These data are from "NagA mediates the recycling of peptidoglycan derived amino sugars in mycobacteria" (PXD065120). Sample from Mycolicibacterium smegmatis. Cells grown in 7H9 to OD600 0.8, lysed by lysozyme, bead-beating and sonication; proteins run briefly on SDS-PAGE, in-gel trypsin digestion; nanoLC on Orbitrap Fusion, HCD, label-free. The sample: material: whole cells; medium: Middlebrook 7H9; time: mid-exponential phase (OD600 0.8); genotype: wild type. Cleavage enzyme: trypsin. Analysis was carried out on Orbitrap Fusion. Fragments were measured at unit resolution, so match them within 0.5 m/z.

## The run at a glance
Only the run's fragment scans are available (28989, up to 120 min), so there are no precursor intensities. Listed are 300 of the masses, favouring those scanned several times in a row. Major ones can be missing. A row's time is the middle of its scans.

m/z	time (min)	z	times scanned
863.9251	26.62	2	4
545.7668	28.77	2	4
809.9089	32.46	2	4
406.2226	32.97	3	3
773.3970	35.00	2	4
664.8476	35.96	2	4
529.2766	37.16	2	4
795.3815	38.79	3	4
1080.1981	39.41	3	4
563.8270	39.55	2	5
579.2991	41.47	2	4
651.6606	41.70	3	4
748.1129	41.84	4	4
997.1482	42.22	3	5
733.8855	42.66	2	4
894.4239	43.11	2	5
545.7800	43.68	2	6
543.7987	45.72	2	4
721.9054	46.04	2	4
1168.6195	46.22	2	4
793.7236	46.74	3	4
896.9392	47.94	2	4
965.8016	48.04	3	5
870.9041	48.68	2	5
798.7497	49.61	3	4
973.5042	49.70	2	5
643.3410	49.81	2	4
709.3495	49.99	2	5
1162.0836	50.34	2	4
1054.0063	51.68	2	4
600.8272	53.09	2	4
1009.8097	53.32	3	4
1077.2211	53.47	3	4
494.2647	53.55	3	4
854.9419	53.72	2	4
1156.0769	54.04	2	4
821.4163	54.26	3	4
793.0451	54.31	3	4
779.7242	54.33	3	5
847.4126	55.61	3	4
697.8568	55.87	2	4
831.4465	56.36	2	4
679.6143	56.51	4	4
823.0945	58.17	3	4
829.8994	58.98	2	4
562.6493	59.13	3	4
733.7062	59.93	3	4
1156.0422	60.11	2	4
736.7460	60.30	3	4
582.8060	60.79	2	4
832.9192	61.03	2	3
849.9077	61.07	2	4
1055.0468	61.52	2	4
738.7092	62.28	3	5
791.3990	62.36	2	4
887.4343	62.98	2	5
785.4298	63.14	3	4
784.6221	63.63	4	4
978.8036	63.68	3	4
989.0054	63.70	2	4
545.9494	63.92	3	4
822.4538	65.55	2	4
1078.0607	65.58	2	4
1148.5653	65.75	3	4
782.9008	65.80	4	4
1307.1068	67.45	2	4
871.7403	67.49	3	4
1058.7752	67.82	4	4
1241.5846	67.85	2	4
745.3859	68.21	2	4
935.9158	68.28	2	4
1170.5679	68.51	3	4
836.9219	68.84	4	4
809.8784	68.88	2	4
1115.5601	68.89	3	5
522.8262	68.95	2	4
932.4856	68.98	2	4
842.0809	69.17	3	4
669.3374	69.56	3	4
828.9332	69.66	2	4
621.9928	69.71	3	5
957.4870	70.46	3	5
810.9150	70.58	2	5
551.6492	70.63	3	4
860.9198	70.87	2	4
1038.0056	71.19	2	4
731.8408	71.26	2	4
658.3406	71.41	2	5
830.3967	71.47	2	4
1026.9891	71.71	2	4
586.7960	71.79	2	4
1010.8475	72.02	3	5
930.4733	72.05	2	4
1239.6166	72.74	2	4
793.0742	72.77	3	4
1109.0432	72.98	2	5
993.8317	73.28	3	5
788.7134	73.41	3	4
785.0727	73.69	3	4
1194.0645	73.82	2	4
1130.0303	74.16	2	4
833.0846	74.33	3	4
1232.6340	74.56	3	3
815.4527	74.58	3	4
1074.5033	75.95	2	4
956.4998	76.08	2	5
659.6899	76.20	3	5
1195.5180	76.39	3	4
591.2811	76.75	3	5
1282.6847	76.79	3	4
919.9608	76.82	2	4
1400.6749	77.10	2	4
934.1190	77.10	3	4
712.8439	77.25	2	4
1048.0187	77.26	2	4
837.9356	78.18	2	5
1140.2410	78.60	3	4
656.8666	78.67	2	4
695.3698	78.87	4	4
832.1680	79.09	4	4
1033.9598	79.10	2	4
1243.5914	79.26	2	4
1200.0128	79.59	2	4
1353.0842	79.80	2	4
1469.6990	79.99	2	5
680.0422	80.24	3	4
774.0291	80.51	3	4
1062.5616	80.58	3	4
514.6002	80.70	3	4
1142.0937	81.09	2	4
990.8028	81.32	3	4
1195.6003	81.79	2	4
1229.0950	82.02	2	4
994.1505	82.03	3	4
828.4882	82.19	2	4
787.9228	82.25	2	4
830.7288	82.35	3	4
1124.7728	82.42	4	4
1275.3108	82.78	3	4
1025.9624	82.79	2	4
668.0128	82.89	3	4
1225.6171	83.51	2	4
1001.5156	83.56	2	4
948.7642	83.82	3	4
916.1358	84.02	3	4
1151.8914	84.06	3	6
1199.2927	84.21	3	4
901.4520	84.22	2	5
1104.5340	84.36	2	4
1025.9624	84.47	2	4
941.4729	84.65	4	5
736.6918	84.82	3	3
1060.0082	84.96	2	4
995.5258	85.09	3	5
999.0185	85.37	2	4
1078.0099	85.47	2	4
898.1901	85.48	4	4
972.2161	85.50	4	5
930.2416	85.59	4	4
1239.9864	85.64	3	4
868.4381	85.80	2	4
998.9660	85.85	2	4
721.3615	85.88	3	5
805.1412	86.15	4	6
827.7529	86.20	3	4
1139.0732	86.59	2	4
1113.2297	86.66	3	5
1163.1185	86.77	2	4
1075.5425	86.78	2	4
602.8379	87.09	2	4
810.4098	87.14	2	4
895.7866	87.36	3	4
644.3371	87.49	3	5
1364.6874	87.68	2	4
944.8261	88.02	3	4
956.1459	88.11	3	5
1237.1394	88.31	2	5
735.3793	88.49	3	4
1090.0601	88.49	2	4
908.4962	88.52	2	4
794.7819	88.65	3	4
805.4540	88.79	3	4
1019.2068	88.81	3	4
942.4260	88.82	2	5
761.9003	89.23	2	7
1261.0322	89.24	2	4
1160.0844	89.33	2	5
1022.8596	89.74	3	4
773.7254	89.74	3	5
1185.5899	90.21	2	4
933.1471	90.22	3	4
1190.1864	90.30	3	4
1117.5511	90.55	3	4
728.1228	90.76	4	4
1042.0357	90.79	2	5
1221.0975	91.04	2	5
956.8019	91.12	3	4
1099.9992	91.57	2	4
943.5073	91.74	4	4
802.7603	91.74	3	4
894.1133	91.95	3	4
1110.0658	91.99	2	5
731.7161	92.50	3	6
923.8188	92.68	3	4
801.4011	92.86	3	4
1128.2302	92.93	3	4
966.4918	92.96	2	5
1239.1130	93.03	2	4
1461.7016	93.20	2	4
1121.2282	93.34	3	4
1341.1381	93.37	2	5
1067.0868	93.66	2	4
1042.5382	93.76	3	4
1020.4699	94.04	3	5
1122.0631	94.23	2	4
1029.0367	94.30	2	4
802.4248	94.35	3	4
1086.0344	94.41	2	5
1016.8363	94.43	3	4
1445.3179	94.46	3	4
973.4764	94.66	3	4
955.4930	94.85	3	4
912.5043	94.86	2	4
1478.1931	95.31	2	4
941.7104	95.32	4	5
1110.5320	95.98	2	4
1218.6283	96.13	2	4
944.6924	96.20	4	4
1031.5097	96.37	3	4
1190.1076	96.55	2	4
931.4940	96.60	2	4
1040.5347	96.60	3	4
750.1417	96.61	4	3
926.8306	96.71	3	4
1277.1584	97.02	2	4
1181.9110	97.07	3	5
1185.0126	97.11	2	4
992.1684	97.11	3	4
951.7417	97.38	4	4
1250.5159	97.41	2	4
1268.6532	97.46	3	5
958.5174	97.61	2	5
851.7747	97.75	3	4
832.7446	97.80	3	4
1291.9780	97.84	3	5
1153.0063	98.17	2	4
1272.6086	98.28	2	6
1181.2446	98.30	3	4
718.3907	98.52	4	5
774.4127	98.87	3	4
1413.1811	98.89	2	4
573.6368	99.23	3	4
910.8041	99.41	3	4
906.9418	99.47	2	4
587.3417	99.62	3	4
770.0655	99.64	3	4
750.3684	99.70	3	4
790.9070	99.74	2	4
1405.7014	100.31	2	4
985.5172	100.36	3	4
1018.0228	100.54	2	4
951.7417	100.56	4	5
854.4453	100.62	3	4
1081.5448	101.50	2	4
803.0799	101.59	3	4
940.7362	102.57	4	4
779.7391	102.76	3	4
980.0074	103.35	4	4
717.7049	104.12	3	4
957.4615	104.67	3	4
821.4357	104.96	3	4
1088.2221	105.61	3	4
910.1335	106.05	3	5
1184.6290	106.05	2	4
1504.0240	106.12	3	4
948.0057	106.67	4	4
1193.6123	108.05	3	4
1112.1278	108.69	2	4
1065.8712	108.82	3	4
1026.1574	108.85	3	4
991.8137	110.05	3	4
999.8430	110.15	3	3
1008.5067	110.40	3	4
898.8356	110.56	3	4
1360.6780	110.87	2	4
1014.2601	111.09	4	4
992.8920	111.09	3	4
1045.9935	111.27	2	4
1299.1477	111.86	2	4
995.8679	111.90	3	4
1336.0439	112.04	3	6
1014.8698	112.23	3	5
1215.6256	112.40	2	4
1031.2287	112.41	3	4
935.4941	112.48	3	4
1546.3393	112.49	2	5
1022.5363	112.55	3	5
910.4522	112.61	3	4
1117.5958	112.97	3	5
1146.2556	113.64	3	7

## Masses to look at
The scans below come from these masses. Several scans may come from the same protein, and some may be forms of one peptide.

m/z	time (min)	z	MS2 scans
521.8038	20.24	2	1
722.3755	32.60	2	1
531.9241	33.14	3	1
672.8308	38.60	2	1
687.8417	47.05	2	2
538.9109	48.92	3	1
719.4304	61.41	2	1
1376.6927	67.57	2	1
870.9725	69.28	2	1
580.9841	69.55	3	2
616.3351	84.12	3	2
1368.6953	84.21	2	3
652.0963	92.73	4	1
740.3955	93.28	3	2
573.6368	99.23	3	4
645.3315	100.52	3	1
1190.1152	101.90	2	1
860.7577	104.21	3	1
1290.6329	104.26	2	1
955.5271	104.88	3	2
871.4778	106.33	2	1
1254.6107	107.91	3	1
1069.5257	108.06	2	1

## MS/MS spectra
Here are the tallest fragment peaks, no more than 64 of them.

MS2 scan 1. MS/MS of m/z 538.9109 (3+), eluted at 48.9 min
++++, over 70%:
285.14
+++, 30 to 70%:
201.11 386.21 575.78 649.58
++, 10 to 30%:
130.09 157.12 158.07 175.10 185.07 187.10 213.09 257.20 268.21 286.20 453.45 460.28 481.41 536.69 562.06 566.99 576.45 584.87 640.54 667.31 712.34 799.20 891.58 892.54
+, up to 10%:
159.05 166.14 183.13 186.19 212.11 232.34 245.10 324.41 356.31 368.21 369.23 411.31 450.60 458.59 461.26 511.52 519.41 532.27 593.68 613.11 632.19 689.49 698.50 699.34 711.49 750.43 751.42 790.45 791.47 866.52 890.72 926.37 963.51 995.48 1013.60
Ranking:
- FHTLWSGDHSEVEA, 90%
Protein: 6-phosphogluconate dehydrogenase, decarboxylating (gnd, A0QYE7)
Assignments: 285.14 -> b2, 386.21 -> b3, 584.87 -> b10++, 649.58 -> b11++, 201.11 -> y2-H2O, 368.21 -> b3-H2O, 667.31 -> b5-H2O, 926.37 -> b8-H2O, 532.27 -> b9-H2O++, 575.78 -> b10-H2O++, 640.54 -> b11-H2O++, 257.20 -> a2

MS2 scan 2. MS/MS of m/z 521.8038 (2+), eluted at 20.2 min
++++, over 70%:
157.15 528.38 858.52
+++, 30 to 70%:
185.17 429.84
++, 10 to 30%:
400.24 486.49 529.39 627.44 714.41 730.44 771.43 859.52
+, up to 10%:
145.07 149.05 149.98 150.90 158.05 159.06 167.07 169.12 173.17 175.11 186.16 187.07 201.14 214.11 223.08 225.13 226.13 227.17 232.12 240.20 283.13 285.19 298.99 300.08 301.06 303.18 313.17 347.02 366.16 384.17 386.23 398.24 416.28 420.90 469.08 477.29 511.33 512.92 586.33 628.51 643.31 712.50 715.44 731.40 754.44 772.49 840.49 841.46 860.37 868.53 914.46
Ranking:
- ALSGSVPQRK, 99%
Protein: 6-phosphogluconate dehydrogenase, decarboxylating (gnd, A0QYE7)
Assignments: 303.18 -> y2, 528.38 -> y4, 627.44 -> y5, 714.41 -> y6, 771.43 -> y7, 386.23 -> y7++, 858.52 -> y8, 429.84 -> y8++, 486.49 -> y9++, 185.17 -> b2, 416.28 -> b5, 285.19 -> y2-H2O, 511.33 -> y4-NH3, 840.49 -> y8-H2O, 841.46 -> y8-NH3, 398.24 -> b5-H2O, 157.15 -> a2, 868.53 -> a9, 512.92 -> p-H2O++, 529.39 -> y4 iso1, 628.51 -> y5 iso1, 715.44 -> y6 iso1, 772.49 -> y7 iso1, 859.52 -> y8 iso1

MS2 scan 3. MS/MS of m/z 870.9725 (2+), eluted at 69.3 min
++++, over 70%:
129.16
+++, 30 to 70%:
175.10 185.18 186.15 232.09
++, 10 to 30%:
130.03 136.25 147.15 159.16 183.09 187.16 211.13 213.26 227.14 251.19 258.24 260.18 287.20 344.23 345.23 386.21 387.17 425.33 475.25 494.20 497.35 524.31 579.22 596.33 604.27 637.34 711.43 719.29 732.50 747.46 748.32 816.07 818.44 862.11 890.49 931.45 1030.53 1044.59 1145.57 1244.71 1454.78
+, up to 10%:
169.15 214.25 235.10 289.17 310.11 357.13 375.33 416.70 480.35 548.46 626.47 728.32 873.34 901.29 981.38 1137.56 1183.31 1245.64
Ranking:
- TGKPLVDVIVDEAEQK, 99%
Protein: 6-phosphogluconate dehydrogenase, decarboxylating (gnd, A0QYE7)
Assignments: 147.15 -> y1, 475.25 -> y4, 604.27 -> y5, 719.29 -> y6, 818.44 -> y7, 931.45 -> y8, 1030.53 -> y9, 1145.57 -> y10, 1244.71 -> y11, 1454.78 -> y13, 159.16 -> b2, 287.20 -> b3, 497.35 -> b5, 596.33 -> b6, 711.43 -> b7, 1137.56 -> b11, 129.16 -> y1-H2O, 386.21 -> y3-H2O, 480.35 -> b5-NH3, 862.11 -> p-H2O++, 1245.64 -> y11 iso1

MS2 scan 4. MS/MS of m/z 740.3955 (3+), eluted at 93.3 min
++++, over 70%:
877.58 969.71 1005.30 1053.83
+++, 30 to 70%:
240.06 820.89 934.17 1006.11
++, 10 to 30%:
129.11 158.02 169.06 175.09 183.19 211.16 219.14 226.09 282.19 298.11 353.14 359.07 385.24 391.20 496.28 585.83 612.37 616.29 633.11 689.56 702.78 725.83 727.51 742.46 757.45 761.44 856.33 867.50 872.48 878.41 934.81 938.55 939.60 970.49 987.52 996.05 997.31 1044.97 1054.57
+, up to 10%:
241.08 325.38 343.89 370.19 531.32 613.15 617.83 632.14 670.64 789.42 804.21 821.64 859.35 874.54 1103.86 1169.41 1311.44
Ranking:
- LPAALIQGLRDYFGAHTYGR, 99%
Protein: 6-phosphogluconate dehydrogenase, decarboxylating (gnd, A0QYE7)
Assignments: 175.09 -> y1, 496.28 -> y4, 633.11 -> y5, 761.44 -> y7, 820.89 -> y14++, 934.17 -> y16++, 969.71 -> y17++, 1005.30 -> y18++, 670.64 -> y18+++, 1053.83 -> y19++, 702.78 -> y19+++, 211.16 -> b2, 282.19 -> b3, 353.14 -> b4, 158.02 -> y1-NH3, 616.29 -> y5-NH3, 1169.41 -> y10-NH3, 183.19 -> a2, 877.58 -> y15++ or b9

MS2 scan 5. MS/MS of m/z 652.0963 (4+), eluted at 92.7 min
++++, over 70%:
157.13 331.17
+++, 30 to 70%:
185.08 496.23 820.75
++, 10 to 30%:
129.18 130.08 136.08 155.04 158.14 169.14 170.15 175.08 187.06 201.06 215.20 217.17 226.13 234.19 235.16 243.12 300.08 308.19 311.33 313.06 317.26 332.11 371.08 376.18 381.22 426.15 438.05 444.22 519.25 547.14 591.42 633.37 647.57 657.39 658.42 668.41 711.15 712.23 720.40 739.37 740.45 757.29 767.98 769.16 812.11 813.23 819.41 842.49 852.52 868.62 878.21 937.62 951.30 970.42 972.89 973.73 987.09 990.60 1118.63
Relative to scan 4, the neutral mass is about 386.19 Da heavier. The peaks in common include scan 4's y1, y4, y5 and y14++. Moved by the same mass: scan 4's b3 to 668.41 (b6 here), b4 to 739.37 (b7 here).
Ranking:
- TERLPAALIQGLRDYFGAHTYGR, 99%
Protein: 6-phosphogluconate dehydrogenase, decarboxylating (gnd, A0QYE7)
Assignments: 175.08 -> y1, 496.23 -> y4, 633.37 -> y5, 317.26 -> y5++, 381.22 -> y7++, 820.75 -> y14++, 668.41 -> b6, 739.37 -> b7, 852.52 -> b8, 767.98 -> b14++, 987.09 -> b18++, 157.13 -> y1-H2O, 185.08 -> b3-H2O++, 136.08 -> immonium Y

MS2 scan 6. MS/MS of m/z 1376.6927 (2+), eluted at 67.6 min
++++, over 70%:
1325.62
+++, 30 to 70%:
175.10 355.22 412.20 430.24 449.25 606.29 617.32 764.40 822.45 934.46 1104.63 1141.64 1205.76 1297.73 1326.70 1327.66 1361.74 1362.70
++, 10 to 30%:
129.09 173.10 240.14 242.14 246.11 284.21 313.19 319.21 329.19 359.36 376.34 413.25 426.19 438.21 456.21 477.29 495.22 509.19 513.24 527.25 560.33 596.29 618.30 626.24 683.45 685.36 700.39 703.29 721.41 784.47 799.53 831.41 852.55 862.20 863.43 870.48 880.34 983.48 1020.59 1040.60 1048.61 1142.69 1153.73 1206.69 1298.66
Ranking:
- TASSTPSSTTGTAQIGVTGLAVM[Oxidation]GSNIAR, 90%
Protein: 6-phosphogluconate dehydrogenase, decarboxylating (gnd, A0QYE7)
Assignments: 175.10 -> y1, 246.11 -> y2, 359.36 -> y3, 560.33 -> y5, 617.32 -> y6, 764.40 -> y7, 863.43 -> y8, 934.46 -> y9, 1104.63 -> y11, 1205.76 -> y12, 1361.74 -> y14, 173.10 -> b2, 456.21 -> y4-NH3, 242.14 -> b3-H2O, 329.19 -> b4-H2O, 430.24 -> b5-H2O, 527.25 -> b6-H2O, 319.21 -> a4, 618.30 -> y6 iso1, 1206.69 -> y12 iso1, 1362.70 -> y14 iso1

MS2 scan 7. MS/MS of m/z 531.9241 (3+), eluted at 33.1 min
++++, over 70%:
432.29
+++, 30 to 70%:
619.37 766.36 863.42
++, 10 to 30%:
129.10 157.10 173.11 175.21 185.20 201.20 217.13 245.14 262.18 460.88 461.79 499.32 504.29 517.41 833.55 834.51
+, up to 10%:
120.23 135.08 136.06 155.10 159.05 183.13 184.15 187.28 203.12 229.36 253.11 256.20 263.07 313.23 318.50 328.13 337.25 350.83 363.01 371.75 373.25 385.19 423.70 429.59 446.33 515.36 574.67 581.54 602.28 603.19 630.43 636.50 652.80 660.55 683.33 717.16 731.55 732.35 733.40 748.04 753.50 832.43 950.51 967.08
Ranking:
- ADGIIGFGGGSPMDTAK, 45%
- none of these, 55%
Protein: Alcohol dehydrogenase, class IV (MSMEG_1392, A0QS90), if the peptide is right
Assignments: 863.42 -> y9, 432.29 -> y9++, 460.88 -> y10++, 619.37 -> y13++, 515.36 -> b12++, 129.10 -> y1-H2O, 201.20 -> y2-NH3, 732.35 -> y7-NH3, 159.05 -> a2, 499.32 -> a6, 120.23 -> immonium F

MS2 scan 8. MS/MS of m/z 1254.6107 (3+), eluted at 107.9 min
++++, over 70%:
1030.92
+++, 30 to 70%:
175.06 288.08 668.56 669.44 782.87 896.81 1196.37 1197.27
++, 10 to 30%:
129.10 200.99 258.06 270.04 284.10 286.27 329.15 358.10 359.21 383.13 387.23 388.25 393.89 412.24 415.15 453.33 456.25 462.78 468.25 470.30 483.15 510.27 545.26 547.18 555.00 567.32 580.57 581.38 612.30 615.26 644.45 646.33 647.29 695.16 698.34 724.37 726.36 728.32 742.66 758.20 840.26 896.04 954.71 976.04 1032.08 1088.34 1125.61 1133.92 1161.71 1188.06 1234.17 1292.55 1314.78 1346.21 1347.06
Ranking:
- AGEATDAVIDELADAMEPGDIIIDGGNALYTDTIRR, 90%
Protein: 6-phosphogluconate dehydrogenase, decarboxylating (gnd, A0QYE7)
Assignments: 175.06 -> y1, 462.78 -> y7++, 555.00 -> y9++, 726.36 -> y13++, 782.87 -> y14++, 896.04 -> y16++, 1030.92 -> y19++, 1196.37 -> y22++, 129.10 -> b2, 258.06 -> b3, 329.15 -> b4, 412.24 -> b5-H2O, 545.26 -> y4 or b6

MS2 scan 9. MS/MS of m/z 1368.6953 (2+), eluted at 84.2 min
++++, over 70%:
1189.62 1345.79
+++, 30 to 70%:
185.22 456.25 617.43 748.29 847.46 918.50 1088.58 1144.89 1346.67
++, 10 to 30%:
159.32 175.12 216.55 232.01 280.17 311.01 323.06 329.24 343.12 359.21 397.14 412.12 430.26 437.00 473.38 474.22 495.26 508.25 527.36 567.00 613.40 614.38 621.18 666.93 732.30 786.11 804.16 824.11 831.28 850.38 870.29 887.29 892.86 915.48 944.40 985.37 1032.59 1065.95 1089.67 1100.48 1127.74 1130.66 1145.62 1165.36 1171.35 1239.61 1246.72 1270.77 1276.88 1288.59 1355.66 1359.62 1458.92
Compared with scan 6, this peptide measures about 15.99 Da lighter. Recurring here: that scan's y1, y3 and y6. Shifted by that mass: scan 6's y7 to 748.29, y8 to 847.46, y9 to 918.50, y11 to 1088.58, y12 to 1189.62.
Ranking:
- TASSTPSSTTGTAQIGVTGLAVMGSNIAR, 99%
Protein: 6-phosphogluconate dehydrogenase, decarboxylating (gnd, A0QYE7)
Assignments: 175.12 -> y1, 359.21 -> y3, 473.38 -> y4, 617.43 -> y6, 748.29 -> y7, 847.46 -> y8, 918.50 -> y9, 1088.58 -> y11, 1189.62 -> y12, 1288.59 -> y13, 1345.79 -> y14, 1458.92 -> y15, 1144.89 -> y24++, 456.25 -> y4-NH3, 1270.77 -> y13-H2O, 329.24 -> b4-H2O, 430.26 -> b5-H2O, 614.38 -> b7-H2O, 1359.62 -> p-H2O++, 1089.67 -> y11 iso1, 1346.67 -> y14 iso1

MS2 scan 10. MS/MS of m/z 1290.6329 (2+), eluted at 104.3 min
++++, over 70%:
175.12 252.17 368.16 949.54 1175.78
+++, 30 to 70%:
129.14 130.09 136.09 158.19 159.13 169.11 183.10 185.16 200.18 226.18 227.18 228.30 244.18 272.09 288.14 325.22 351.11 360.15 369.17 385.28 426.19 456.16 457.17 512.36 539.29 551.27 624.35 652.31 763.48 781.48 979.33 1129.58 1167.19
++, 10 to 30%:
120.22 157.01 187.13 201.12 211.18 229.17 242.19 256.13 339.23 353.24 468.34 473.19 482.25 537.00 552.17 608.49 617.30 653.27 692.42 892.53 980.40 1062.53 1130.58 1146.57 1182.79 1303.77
Ranking:
- MVHNGIEYSDMQLIGEAYQLLR, 99%
Protein: 6-phosphogluconate dehydrogenase, decarboxylating (gnd, A0QYE7)
Assignments: 175.12 -> y1, 288.14 -> y2, 692.42 -> y5, 763.48 -> y6, 892.53 -> y7, 949.54 -> y8, 1062.53 -> y9, 1303.77 -> y11, 368.16 -> b3, 482.25 -> b4, 539.29 -> b5, 652.31 -> b6, 781.48 -> b7, 1146.57 -> b10, 624.35 -> a6, 1175.78 -> y10 or y20++, 136.09 -> immonium Y, 369.17 -> b3 iso1

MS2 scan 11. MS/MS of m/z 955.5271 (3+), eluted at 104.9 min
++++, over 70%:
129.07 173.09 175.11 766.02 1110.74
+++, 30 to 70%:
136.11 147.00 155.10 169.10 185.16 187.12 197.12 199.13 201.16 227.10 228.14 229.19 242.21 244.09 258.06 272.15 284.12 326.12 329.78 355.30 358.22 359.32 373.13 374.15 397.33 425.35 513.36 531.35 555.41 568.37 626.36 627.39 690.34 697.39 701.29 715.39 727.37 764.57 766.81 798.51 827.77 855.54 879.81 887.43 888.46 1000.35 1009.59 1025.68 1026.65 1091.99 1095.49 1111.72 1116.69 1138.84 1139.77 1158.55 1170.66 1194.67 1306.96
Ranking:
- RVVVTATQLGIPVPGFASALSYYDALR, 99%
Protein: 6-phosphogluconate dehydrogenase, decarboxylating (gnd, A0QYE7)
Assignments: 175.11 -> y1, 359.32 -> y3, 887.43 -> y7, 1158.55 -> y10, 766.02 -> y14++, 355.30 -> b3, 555.41 -> b5, 626.36 -> b6, 855.54 -> b8, 1025.68 -> b10, 513.36 -> b10++, 1138.84 -> b11, 136.11 -> immonium Y, 1026.65 -> b10 iso1, 1139.77 -> b11 iso1

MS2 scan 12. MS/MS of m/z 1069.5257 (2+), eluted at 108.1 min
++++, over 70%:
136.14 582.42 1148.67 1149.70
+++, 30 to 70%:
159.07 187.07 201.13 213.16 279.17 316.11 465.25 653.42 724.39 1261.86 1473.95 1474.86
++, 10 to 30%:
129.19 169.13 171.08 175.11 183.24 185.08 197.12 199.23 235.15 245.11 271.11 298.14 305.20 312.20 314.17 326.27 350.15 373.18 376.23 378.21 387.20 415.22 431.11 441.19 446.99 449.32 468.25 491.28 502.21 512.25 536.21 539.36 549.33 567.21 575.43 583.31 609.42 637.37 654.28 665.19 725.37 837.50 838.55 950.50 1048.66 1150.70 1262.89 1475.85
Ranking:
- DAYDAEPDLPTLLAAPYFR, 99%
Protein: 6-phosphogluconate dehydrogenase, decarboxylating (gnd, A0QYE7)
Assignments: 175.11 -> y1, 582.42 -> y4, 653.42 -> y5, 724.39 -> y6, 837.50 -> y7, 950.50 -> y8, 1148.67 -> y10, 1261.86 -> y11, 1473.95 -> y13, 187.07 -> b2, 350.15 -> b3, 465.25 -> b4, 536.21 -> b5, 665.19 -> b6, 305.20 -> y2-NH3, 468.25 -> y3-NH3, 169.13 -> b2-H2O, 159.07 -> a2, 637.37 -> a6, 136.14 -> immonium Y, 583.31 -> y4 iso1, 654.28 -> y5 iso1, 725.37 -> y6 iso1, 838.55 -> y7 iso1, 1149.70 -> y10 iso1, 1262.89 -> y11 iso1, 1474.86 -> y13 iso1

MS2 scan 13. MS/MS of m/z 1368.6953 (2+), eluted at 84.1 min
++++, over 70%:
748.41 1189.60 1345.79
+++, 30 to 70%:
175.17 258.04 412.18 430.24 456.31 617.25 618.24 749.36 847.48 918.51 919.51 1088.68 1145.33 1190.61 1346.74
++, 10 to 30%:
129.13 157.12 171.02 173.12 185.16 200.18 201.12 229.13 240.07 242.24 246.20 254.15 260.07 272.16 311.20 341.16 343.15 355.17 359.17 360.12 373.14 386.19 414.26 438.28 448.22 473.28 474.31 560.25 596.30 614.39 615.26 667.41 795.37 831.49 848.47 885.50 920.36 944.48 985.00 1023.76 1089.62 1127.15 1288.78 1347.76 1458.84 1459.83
Same precursor as scan 9 and at about the same time. The peaks in common include scan 9's y8, y9, y11, y12, y13, y14, y15 and y24++.
Ranking:
- TASSTPSSTTGTAQIGVTGLAVMGSNIAR, 99%
Protein: 6-phosphogluconate dehydrogenase, decarboxylating (gnd, A0QYE7)
Assignments: 175.17 -> y1, 246.20 -> y2, 359.17 -> y3, 473.28 -> y4, 560.25 -> y5, 617.25 -> y6, 748.41 -> y7, 847.48 -> y8, 918.51 -> y9, 1088.68 -> y11, 1189.60 -> y12, 1288.78 -> y13, 1345.79 -> y14, 1458.84 -> y15, 1145.33 -> y24++, 173.12 -> b2, 260.07 -> b3, 448.22 -> b5, 157.12 -> y1-H2O, 229.13 -> y2-NH3, 341.16 -> y3-H2O, 456.31 -> y4-NH3, 242.24 -> b3-H2O, 430.24 -> b5-H2O, 614.39 -> b7-H2O, 749.36 -> y7 iso1, 848.47 -> y8 iso1, 919.51 -> y9 iso1, 1089.62 -> y11 iso1, 1190.61 -> y12 iso1, 1346.74 -> y14 iso1

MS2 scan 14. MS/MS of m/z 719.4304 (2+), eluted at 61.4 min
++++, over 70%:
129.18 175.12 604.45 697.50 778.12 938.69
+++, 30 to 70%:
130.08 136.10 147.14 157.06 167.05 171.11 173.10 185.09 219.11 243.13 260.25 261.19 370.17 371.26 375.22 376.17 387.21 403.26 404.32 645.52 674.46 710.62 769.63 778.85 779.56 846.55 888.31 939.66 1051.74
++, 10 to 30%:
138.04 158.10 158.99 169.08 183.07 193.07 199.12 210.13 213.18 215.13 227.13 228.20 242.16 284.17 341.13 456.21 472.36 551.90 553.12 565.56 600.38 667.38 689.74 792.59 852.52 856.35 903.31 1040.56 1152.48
Ranking:
- TERLPAALIQGLR, 99%
Protein: 6-phosphogluconate dehydrogenase, decarboxylating (gnd, A0QYE7)
Assignments: 175.12 -> y1, 938.69 -> y9, 1051.74 -> y10, 604.45 -> y11++, 387.21 -> b3, 852.52 -> b8, 157.06 -> y1-H2O, 456.21 -> y4-NH3, 213.18 -> b2-H2O, 472.36 -> a4, 370.17 -> b3-NH3 or b7++, 710.62 -> p-H2O++, 939.66 -> y9 iso1

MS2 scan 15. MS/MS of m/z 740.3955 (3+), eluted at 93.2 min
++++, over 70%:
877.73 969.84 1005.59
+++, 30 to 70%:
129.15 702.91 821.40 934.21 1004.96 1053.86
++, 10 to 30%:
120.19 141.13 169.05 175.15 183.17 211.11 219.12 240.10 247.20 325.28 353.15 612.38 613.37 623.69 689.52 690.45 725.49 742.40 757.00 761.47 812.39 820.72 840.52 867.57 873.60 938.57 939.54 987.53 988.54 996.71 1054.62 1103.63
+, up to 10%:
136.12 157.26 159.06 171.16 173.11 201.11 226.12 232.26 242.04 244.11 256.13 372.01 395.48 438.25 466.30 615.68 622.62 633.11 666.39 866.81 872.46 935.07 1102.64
Same precursor as scan 4 and at about the same time. The peaks in common include scan 4's y1, y5, y7, y16++, y17++, y18++, y19++ and y19+++.
Ranking:
- LPAALIQGLRDYFGAHTYGR, 99%
Protein: 6-phosphogluconate dehydrogenase, decarboxylating (gnd, A0QYE7)
Assignments: 175.15 -> y1, 232.26 -> y2, 633.11 -> y5, 761.47 -> y7, 757.00 -> y13++, 821.40 -> y14++, 934.21 -> y16++, 969.84 -> y17++, 1004.96 -> y18++, 1053.86 -> y19++, 702.91 -> y19+++, 211.11 -> b2, 353.15 -> b4, 466.30 -> b5, 157.26 -> y1-H2O, 689.52 -> b7-H2O, 183.17 -> a2, 877.73 -> y15++ or b9, 120.19 -> immonium F, 136.12 -> immonium Y

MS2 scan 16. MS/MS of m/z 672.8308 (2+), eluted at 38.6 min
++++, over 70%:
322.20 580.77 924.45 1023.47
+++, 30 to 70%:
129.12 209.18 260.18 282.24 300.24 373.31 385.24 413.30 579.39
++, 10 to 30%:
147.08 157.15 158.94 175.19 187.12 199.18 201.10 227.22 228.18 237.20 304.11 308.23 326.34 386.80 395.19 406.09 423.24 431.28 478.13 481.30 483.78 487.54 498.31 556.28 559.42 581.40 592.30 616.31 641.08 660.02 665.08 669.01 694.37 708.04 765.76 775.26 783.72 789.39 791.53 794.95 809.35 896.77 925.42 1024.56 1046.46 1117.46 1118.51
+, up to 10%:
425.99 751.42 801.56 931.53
Ranking:
- LAHVDDDGVTFR, 99%
Protein: Queuine tRNA-ribosyltransferase (tgt, A0R5U3)
Assignments: 175.19 -> y1, 423.24 -> y3, 579.39 -> y5, 694.37 -> y6, 809.35 -> y7, 924.45 -> y8, 1023.47 -> y9, 580.77 -> y10++, 616.31 -> y11++, 326.34 -> b6++, 157.15 -> a2 or y1-H2O, 304.11 -> b3-H2O or y2-H2O, 322.20 -> y2 or b3, 925.42 -> y8 iso1, 1024.56 -> y9 iso1

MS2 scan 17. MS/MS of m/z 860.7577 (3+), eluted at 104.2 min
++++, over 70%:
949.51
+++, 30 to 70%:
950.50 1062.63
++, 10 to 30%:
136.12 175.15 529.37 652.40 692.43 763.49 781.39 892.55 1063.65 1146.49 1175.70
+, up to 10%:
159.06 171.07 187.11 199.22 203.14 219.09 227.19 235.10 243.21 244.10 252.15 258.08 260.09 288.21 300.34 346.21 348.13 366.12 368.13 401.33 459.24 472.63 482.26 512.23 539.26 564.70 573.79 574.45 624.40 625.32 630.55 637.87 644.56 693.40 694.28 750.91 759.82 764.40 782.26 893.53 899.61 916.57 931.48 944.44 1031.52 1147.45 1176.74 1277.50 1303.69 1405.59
Same neutral mass as scan 10, in a different charge state and at about the same time. The peaks in common include that scan's y1, y2, y5, y6, y7, y8, y9 and y11.
Ranking:
- MVHNGIEYSDMQLIGEAYQLLR, 99%
Protein: 6-phosphogluconate dehydrogenase, decarboxylating (gnd, A0QYE7)
Assignments: 175.15 -> y1, 288.21 -> y2, 401.33 -> y3, 529.37 -> y4, 692.43 -> y5, 763.49 -> y6, 892.55 -> y7, 949.51 -> y8, 1062.63 -> y9, 1175.70 -> y10, 1303.69 -> y11, 368.13 -> b3, 482.26 -> b4, 539.26 -> b5, 781.39 -> b7, 944.44 -> b8, 1031.52 -> b9, 1146.49 -> b10, 573.79 -> b10++, 1277.50 -> b11, 1405.59 -> b12, 759.82 -> b13++, 931.48 -> y8-H2O, 750.91 -> b13-H2O++, 203.14 -> a2, 624.40 -> a6, 652.40 -> b6 or y11++, 136.12 -> immonium Y, 693.40 -> y5 iso1, 782.26 -> b7 iso1, 893.53 -> y7 iso1, 950.50 -> y8 iso1, 1063.65 -> y9 iso1, 1147.45 -> b10 iso1, 1176.74 -> y10 iso1

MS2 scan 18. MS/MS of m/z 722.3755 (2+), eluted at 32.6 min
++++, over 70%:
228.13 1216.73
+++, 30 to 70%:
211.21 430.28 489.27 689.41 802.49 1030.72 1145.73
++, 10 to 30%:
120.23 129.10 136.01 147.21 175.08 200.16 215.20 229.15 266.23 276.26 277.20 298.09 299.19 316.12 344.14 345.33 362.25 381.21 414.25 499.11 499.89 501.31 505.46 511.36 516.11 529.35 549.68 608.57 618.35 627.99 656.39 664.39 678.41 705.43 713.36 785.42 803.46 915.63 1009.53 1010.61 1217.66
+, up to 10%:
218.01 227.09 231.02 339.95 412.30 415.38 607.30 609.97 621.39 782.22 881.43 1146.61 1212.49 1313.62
Ranking:
- VQADDIIAEGKER, 99%
Protein: Queuine tRNA-ribosyltransferase (tgt, A0R5U3)
Assignments: 175.08 -> y1, 489.27 -> y4, 618.35 -> y5, 689.41 -> y6, 802.49 -> y7, 915.63 -> y8, 1030.72 -> y9, 516.11 -> y9++, 1145.73 -> y10, 1216.73 -> y11, 228.13 -> b2, 299.19 -> b3, 414.25 -> b4, 529.35 -> b5, 785.42 -> y7-NH3, 211.21 -> b2-NH3, 511.36 -> b5-H2O, 200.16 -> a2, 501.31 -> a5, 713.36 -> p-H2O++, 803.46 -> y7 iso1, 1146.61 -> y10 iso1, 1217.66 -> y11 iso1

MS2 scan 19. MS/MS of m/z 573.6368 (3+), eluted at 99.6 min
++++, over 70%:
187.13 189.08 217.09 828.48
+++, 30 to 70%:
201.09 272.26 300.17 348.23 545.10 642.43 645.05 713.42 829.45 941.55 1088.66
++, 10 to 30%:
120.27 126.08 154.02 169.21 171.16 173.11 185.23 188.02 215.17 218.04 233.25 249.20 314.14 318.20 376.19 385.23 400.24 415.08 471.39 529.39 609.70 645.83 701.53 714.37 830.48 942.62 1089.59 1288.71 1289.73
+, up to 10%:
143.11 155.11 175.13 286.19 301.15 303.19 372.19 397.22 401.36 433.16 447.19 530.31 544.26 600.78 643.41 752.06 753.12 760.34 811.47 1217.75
Ranking:
- SETIAEFIDALEKPR, 99%
Protein: 6-phosphogluconate dehydrogenase, decarboxylating (gnd, A0QYE7)
Assignments: 175.13 -> y1, 272.26 -> y2, 400.24 -> y3, 529.39 -> y4, 642.43 -> y5, 713.42 -> y6, 828.48 -> y7, 415.08 -> y7++, 941.55 -> y8, 471.39 -> y8++, 1088.66 -> y9, 545.10 -> y9++, 1217.75 -> y10, 609.70 -> y10++, 1288.71 -> y11, 645.05 -> y11++, 701.53 -> y12++, 752.06 -> y13++, 217.09 -> b2, 318.20 -> b3, 811.47 -> y7-NH3, 300.17 -> b3-H2O, 760.34 -> b7-H2O, 189.08 -> a2, 401.36 -> y3 iso1, 530.31 -> y4 iso1, 643.41 -> y5 iso1, 714.37 -> y6 iso1, 829.45 -> y7 iso1, 942.62 -> y8 iso1, 1089.59 -> y9 iso1, 1289.73 -> y11 iso1

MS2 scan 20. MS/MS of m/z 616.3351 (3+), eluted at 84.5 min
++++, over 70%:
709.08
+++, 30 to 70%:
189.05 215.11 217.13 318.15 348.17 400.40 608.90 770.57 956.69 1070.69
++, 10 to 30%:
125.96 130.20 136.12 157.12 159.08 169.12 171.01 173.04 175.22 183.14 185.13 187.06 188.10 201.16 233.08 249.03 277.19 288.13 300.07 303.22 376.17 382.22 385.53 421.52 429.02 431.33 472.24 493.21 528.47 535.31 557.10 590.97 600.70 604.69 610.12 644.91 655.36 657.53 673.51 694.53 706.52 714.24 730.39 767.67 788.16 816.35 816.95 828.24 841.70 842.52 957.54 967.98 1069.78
Relative to scan 19, this peptide measures about 128.09 Da heavier. The peaks in common include scan 19's b2 and b3. Shifted by that mass: that scan's y1 to 303.22 (y2 here), y2 to 400.40 (y3 here), y3 to 528.47 (y4 here), y4 to 657.53 (y5 here), y5 to 770.57 (y6 here).
Ranking:
- SETIAEFIDALEKPRK, 99%
Protein: 6-phosphogluconate dehydrogenase, decarboxylating (gnd, A0QYE7)
Assignments: 303.22 -> y2, 400.40 -> y3, 528.47 -> y4, 657.53 -> y5, 770.57 -> y6, 841.70 -> y7, 421.52 -> y7++, 956.69 -> y8, 1069.78 -> y9, 608.90 -> y10++, 673.51 -> y11++, 709.08 -> y12++, 816.35 -> y14++, 217.13 -> b2, 318.15 -> b3, 431.33 -> b4, 130.20 -> y1-NH3, 189.05 -> a2, 957.54 -> y8 iso1

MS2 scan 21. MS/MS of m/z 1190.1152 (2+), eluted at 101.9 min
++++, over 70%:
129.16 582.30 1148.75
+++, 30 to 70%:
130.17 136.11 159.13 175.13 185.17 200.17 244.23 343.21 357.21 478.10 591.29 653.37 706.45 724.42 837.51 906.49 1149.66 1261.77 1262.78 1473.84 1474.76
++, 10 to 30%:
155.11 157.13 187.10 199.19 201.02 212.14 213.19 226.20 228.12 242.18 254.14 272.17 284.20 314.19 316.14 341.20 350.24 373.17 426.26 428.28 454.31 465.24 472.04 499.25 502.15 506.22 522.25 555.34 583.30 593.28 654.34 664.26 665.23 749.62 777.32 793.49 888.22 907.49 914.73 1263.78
Relative to scan 12, the neutral mass is about 241.18 Da heavier. Recurring here: scan 12's y1, y4, y5, y6, y7, y10, y11 and y13. Moved by the same mass: that scan's b2 to 428.28 (b4 here), b3 to 591.29 (b5 here), b5 to 777.32 (b7 here), b6 to 906.49 (b8 here).
Ranking:
- IKDAYDAEPDLPTLLAAPYFR, 99%
Protein: 6-phosphogluconate dehydrogenase, decarboxylating (gnd, A0QYE7)
Assignments: 175.13 -> y1, 582.30 -> y4, 653.37 -> y5, 724.42 -> y6, 837.51 -> y7, 1148.75 -> y10, 1261.77 -> y11, 1473.84 -> y13, 242.18 -> b2, 357.21 -> b3, 428.28 -> b4, 591.29 -> b5, 777.32 -> b7, 906.49 -> b8, 157.13 -> y1-H2O, 706.45 -> b6 or y6-H2O, 136.11 -> immonium Y, 583.30 -> y4 iso1, 907.49 -> b8 iso1, 1149.66 -> y10 iso1, 1474.76 -> y13 iso1

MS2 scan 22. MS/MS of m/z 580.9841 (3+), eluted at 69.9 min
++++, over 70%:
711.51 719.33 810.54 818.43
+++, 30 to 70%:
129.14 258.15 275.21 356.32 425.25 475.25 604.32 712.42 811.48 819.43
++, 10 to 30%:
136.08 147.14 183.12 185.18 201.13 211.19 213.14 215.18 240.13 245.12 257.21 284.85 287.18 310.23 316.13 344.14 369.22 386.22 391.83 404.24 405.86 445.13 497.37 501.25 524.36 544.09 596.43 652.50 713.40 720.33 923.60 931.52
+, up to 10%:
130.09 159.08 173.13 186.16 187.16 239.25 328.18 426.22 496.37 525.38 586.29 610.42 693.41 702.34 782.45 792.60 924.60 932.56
The same neutral mass as scan 3, in a different charge state. The peaks in common include that scan's b6, b7, y1, y4, y5, y6, y7 and y8.
Ranking:
- TGKPLVDVIVDEAEQK, 99%
Protein: 6-phosphogluconate dehydrogenase, decarboxylating (gnd, A0QYE7)
Assignments: 147.14 -> y1, 275.21 -> y2, 404.24 -> y3, 475.25 -> y4, 604.32 -> y5, 719.33 -> y6, 818.43 -> y7, 931.52 -> y8, 159.08 -> b2, 287.18 -> b3, 497.37 -> b5, 596.43 -> b6, 711.51 -> b7, 356.32 -> b7++, 810.54 -> b8, 405.86 -> b8++, 923.60 -> b9, 129.14 -> y1-H2O, 257.21 -> y2-H2O, 258.15 -> y2-NH3, 386.22 -> y3-H2O, 586.29 -> y5-H2O, 702.34 -> y6-NH3, 693.41 -> b7-H2O, 712.42 -> b7 iso1, 720.33 -> y6 iso1, 811.48 -> b8 iso1, 819.43 -> y7 iso1, 924.60 -> b9 iso1, 932.56 -> y8 iso1

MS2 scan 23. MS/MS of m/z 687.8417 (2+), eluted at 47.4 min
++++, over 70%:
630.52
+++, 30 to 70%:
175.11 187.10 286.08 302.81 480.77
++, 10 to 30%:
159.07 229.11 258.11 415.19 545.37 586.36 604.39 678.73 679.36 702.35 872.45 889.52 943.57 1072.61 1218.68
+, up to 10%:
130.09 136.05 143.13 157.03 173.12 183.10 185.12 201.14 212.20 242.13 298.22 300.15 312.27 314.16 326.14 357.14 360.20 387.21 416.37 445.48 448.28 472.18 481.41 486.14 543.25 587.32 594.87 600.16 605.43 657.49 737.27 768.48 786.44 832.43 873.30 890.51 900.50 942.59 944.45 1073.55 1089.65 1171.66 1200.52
Ranking:
- DAVEAGIDSWRR, 99%
Protein: 6-phosphogluconate dehydrogenase, decarboxylating (gnd, A0QYE7)
Assignments: 175.11 -> y1, 604.39 -> y4, 832.43 -> y6, 889.52 -> y7, 445.48 -> y7++, 480.77 -> y8++, 1089.65 -> y9, 545.37 -> y9++, 594.87 -> y10++, 630.52 -> y11++, 187.10 -> b2, 286.08 -> b3, 415.19 -> b4, 486.14 -> b5, 543.25 -> b6, 1200.52 -> b11, 157.03 -> y1-H2O, 314.16 -> y2-NH3, 586.36 -> y4-H2O, 702.35 -> y5-NH3, 872.45 -> y7-NH3, 942.59 -> y8-H2O, 943.57 -> y8-NH3, 1072.61 -> y9-NH3, 1171.66 -> y10-NH3, 258.11 -> a3, 387.21 -> a4, 678.73 -> p-H2O++, 605.43 -> y4 iso1, 873.30 -> y7-NH3 iso1, 890.51 -> y7 iso1, 944.45 -> y8-NH3 iso1, 1073.55 -> y9-NH3 iso1

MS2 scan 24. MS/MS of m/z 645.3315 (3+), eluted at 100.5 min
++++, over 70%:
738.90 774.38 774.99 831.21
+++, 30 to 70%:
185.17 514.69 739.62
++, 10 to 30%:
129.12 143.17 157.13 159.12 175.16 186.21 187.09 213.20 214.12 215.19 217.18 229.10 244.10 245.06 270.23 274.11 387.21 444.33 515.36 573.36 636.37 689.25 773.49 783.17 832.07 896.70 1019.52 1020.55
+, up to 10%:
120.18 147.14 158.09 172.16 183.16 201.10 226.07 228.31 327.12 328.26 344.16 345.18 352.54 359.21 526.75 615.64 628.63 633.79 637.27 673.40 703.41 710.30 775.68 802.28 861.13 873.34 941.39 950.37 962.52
Ranking:
- AAMLAGEFDALRDEVLGR, 99%
Protein: Queuine tRNA-ribosyltransferase (tgt, A0R5U3)
Assignments: 175.16 -> y1, 345.18 -> y3, 444.33 -> y4, 573.36 -> y5, 514.69 -> y9++, 710.30 -> y12++, 738.90 -> y13++, 774.38 -> y14++, 831.21 -> y15++, 896.70 -> y16++, 143.17 -> b2, 274.11 -> b3, 387.21 -> b4, 157.13 -> y1-H2O, 214.12 -> y2-H2O, 328.26 -> y3-NH3, 773.49 -> b8-H2O, 359.21 -> a4, 120.18 -> immonium F

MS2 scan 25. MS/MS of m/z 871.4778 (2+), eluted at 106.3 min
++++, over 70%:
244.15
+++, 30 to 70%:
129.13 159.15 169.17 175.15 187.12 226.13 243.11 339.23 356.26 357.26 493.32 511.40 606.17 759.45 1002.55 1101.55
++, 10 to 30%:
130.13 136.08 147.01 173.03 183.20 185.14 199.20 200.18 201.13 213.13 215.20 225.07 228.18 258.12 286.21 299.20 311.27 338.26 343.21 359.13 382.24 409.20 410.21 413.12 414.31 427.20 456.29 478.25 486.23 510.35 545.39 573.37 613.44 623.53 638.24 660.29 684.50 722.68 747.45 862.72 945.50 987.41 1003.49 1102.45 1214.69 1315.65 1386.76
Ranking:
- QNLATIVGWVSSELPK, 99%
Protein: Queuine tRNA-ribosyltransferase (tgt, A0R5U3)
Assignments: 147.01 -> y1, 244.15 -> y2, 357.26 -> y3, 486.23 -> y4, 573.37 -> y5, 660.29 -> y6, 759.45 -> y7, 945.50 -> y8, 1002.55 -> y9, 1101.55 -> y10, 1214.69 -> y11, 1315.65 -> y12, 1386.76 -> y13, 243.11 -> b2, 356.26 -> b3, 427.20 -> b4, 129.13 -> y1-H2O, 225.07 -> b2-H2O, 338.26 -> b3-H2O, 409.20 -> b4-H2O, 410.21 -> b4-NH3, 510.35 -> b5-H2O, 215.20 -> a2, 613.44 -> a6, 226.13 -> y2-H2O or b2-NH3, 339.23 -> y3-H2O or b3-NH3, 862.72 -> p-H2O++, 159.15 -> immonium W, 1003.49 -> y9 iso1, 1102.45 -> y10 iso1

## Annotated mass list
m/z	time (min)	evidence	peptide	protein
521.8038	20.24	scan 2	ALSGSVPQRK	gnd
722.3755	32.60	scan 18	VQADDIIAEGKER	tgt
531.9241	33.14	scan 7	ADGIIGFGGGSPMDTAK (only a guess)	Alcohol dehydrogenase, class IV (A0QS90), if the peptide is right
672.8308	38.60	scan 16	LAHVDDDGVTFR	tgt
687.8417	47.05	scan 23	DAVEAGIDSWRR	gnd
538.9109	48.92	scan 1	FHTLWSGDHSEVEA	gnd
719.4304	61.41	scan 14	TERLPAALIQGLR	gnd
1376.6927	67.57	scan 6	TASSTPSSTTGTAQIGVTGLAVM[Oxidation]GSNIAR	gnd
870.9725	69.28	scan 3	TGKPLVDVIVDEAEQK	gnd
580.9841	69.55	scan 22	TGKPLVDVIVDEAEQK	gnd
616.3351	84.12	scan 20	SETIAEFIDALEKPRK	gnd
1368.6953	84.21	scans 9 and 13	TASSTPSSTTGTAQIGVTGLAVMGSNIAR	gnd
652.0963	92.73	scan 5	TERLPAALIQGLRDYFGAHTYGR	gnd
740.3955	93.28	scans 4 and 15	LPAALIQGLRDYFGAHTYGR	gnd
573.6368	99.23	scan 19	SETIAEFIDALEKPR	gnd
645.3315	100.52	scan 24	AAMLAGEFDALRDEVLGR	tgt
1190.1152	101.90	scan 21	IKDAYDAEPDLPTLLAAPYFR	gnd
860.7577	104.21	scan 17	MVHNGIEYSDMQLIGEAYQLLR	gnd
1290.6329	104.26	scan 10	MVHNGIEYSDMQLIGEAYQLLR	gnd
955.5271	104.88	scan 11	RVVVTATQLGIPVPGFASALSYYDALR	gnd
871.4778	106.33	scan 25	QNLATIVGWVSSELPK	tgt
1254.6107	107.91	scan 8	AGEATDAVIDELADAMEPGDIIIDGGNALYTDTIRR	gnd
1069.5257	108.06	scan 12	DAYDAEPDLPTLLAAPYFR	gnd

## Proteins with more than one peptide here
- Scans 1, 2, 3, 4, 5, 6, 8, 9, 10, 11, 12, 13, 14, 15, 17, 19, 20, 21, 22 and 23: 15 peptides of 6-phosphogluconate dehydrogenase, decarboxylating (gnd, A0QYE7). These scans cover residues 2-30, 65-80, 87-122, 194-215, 256-271, 299-308, 385-466 and 475-488 of its 488 residues.
- Scans 16, 18, 24 and 25: 4 peptides of Queuine tRNA-ribosyltransferase (tgt, A0R5U3). These scans cover residues 118-142, 265-280 and 390-407 of its 414 residues.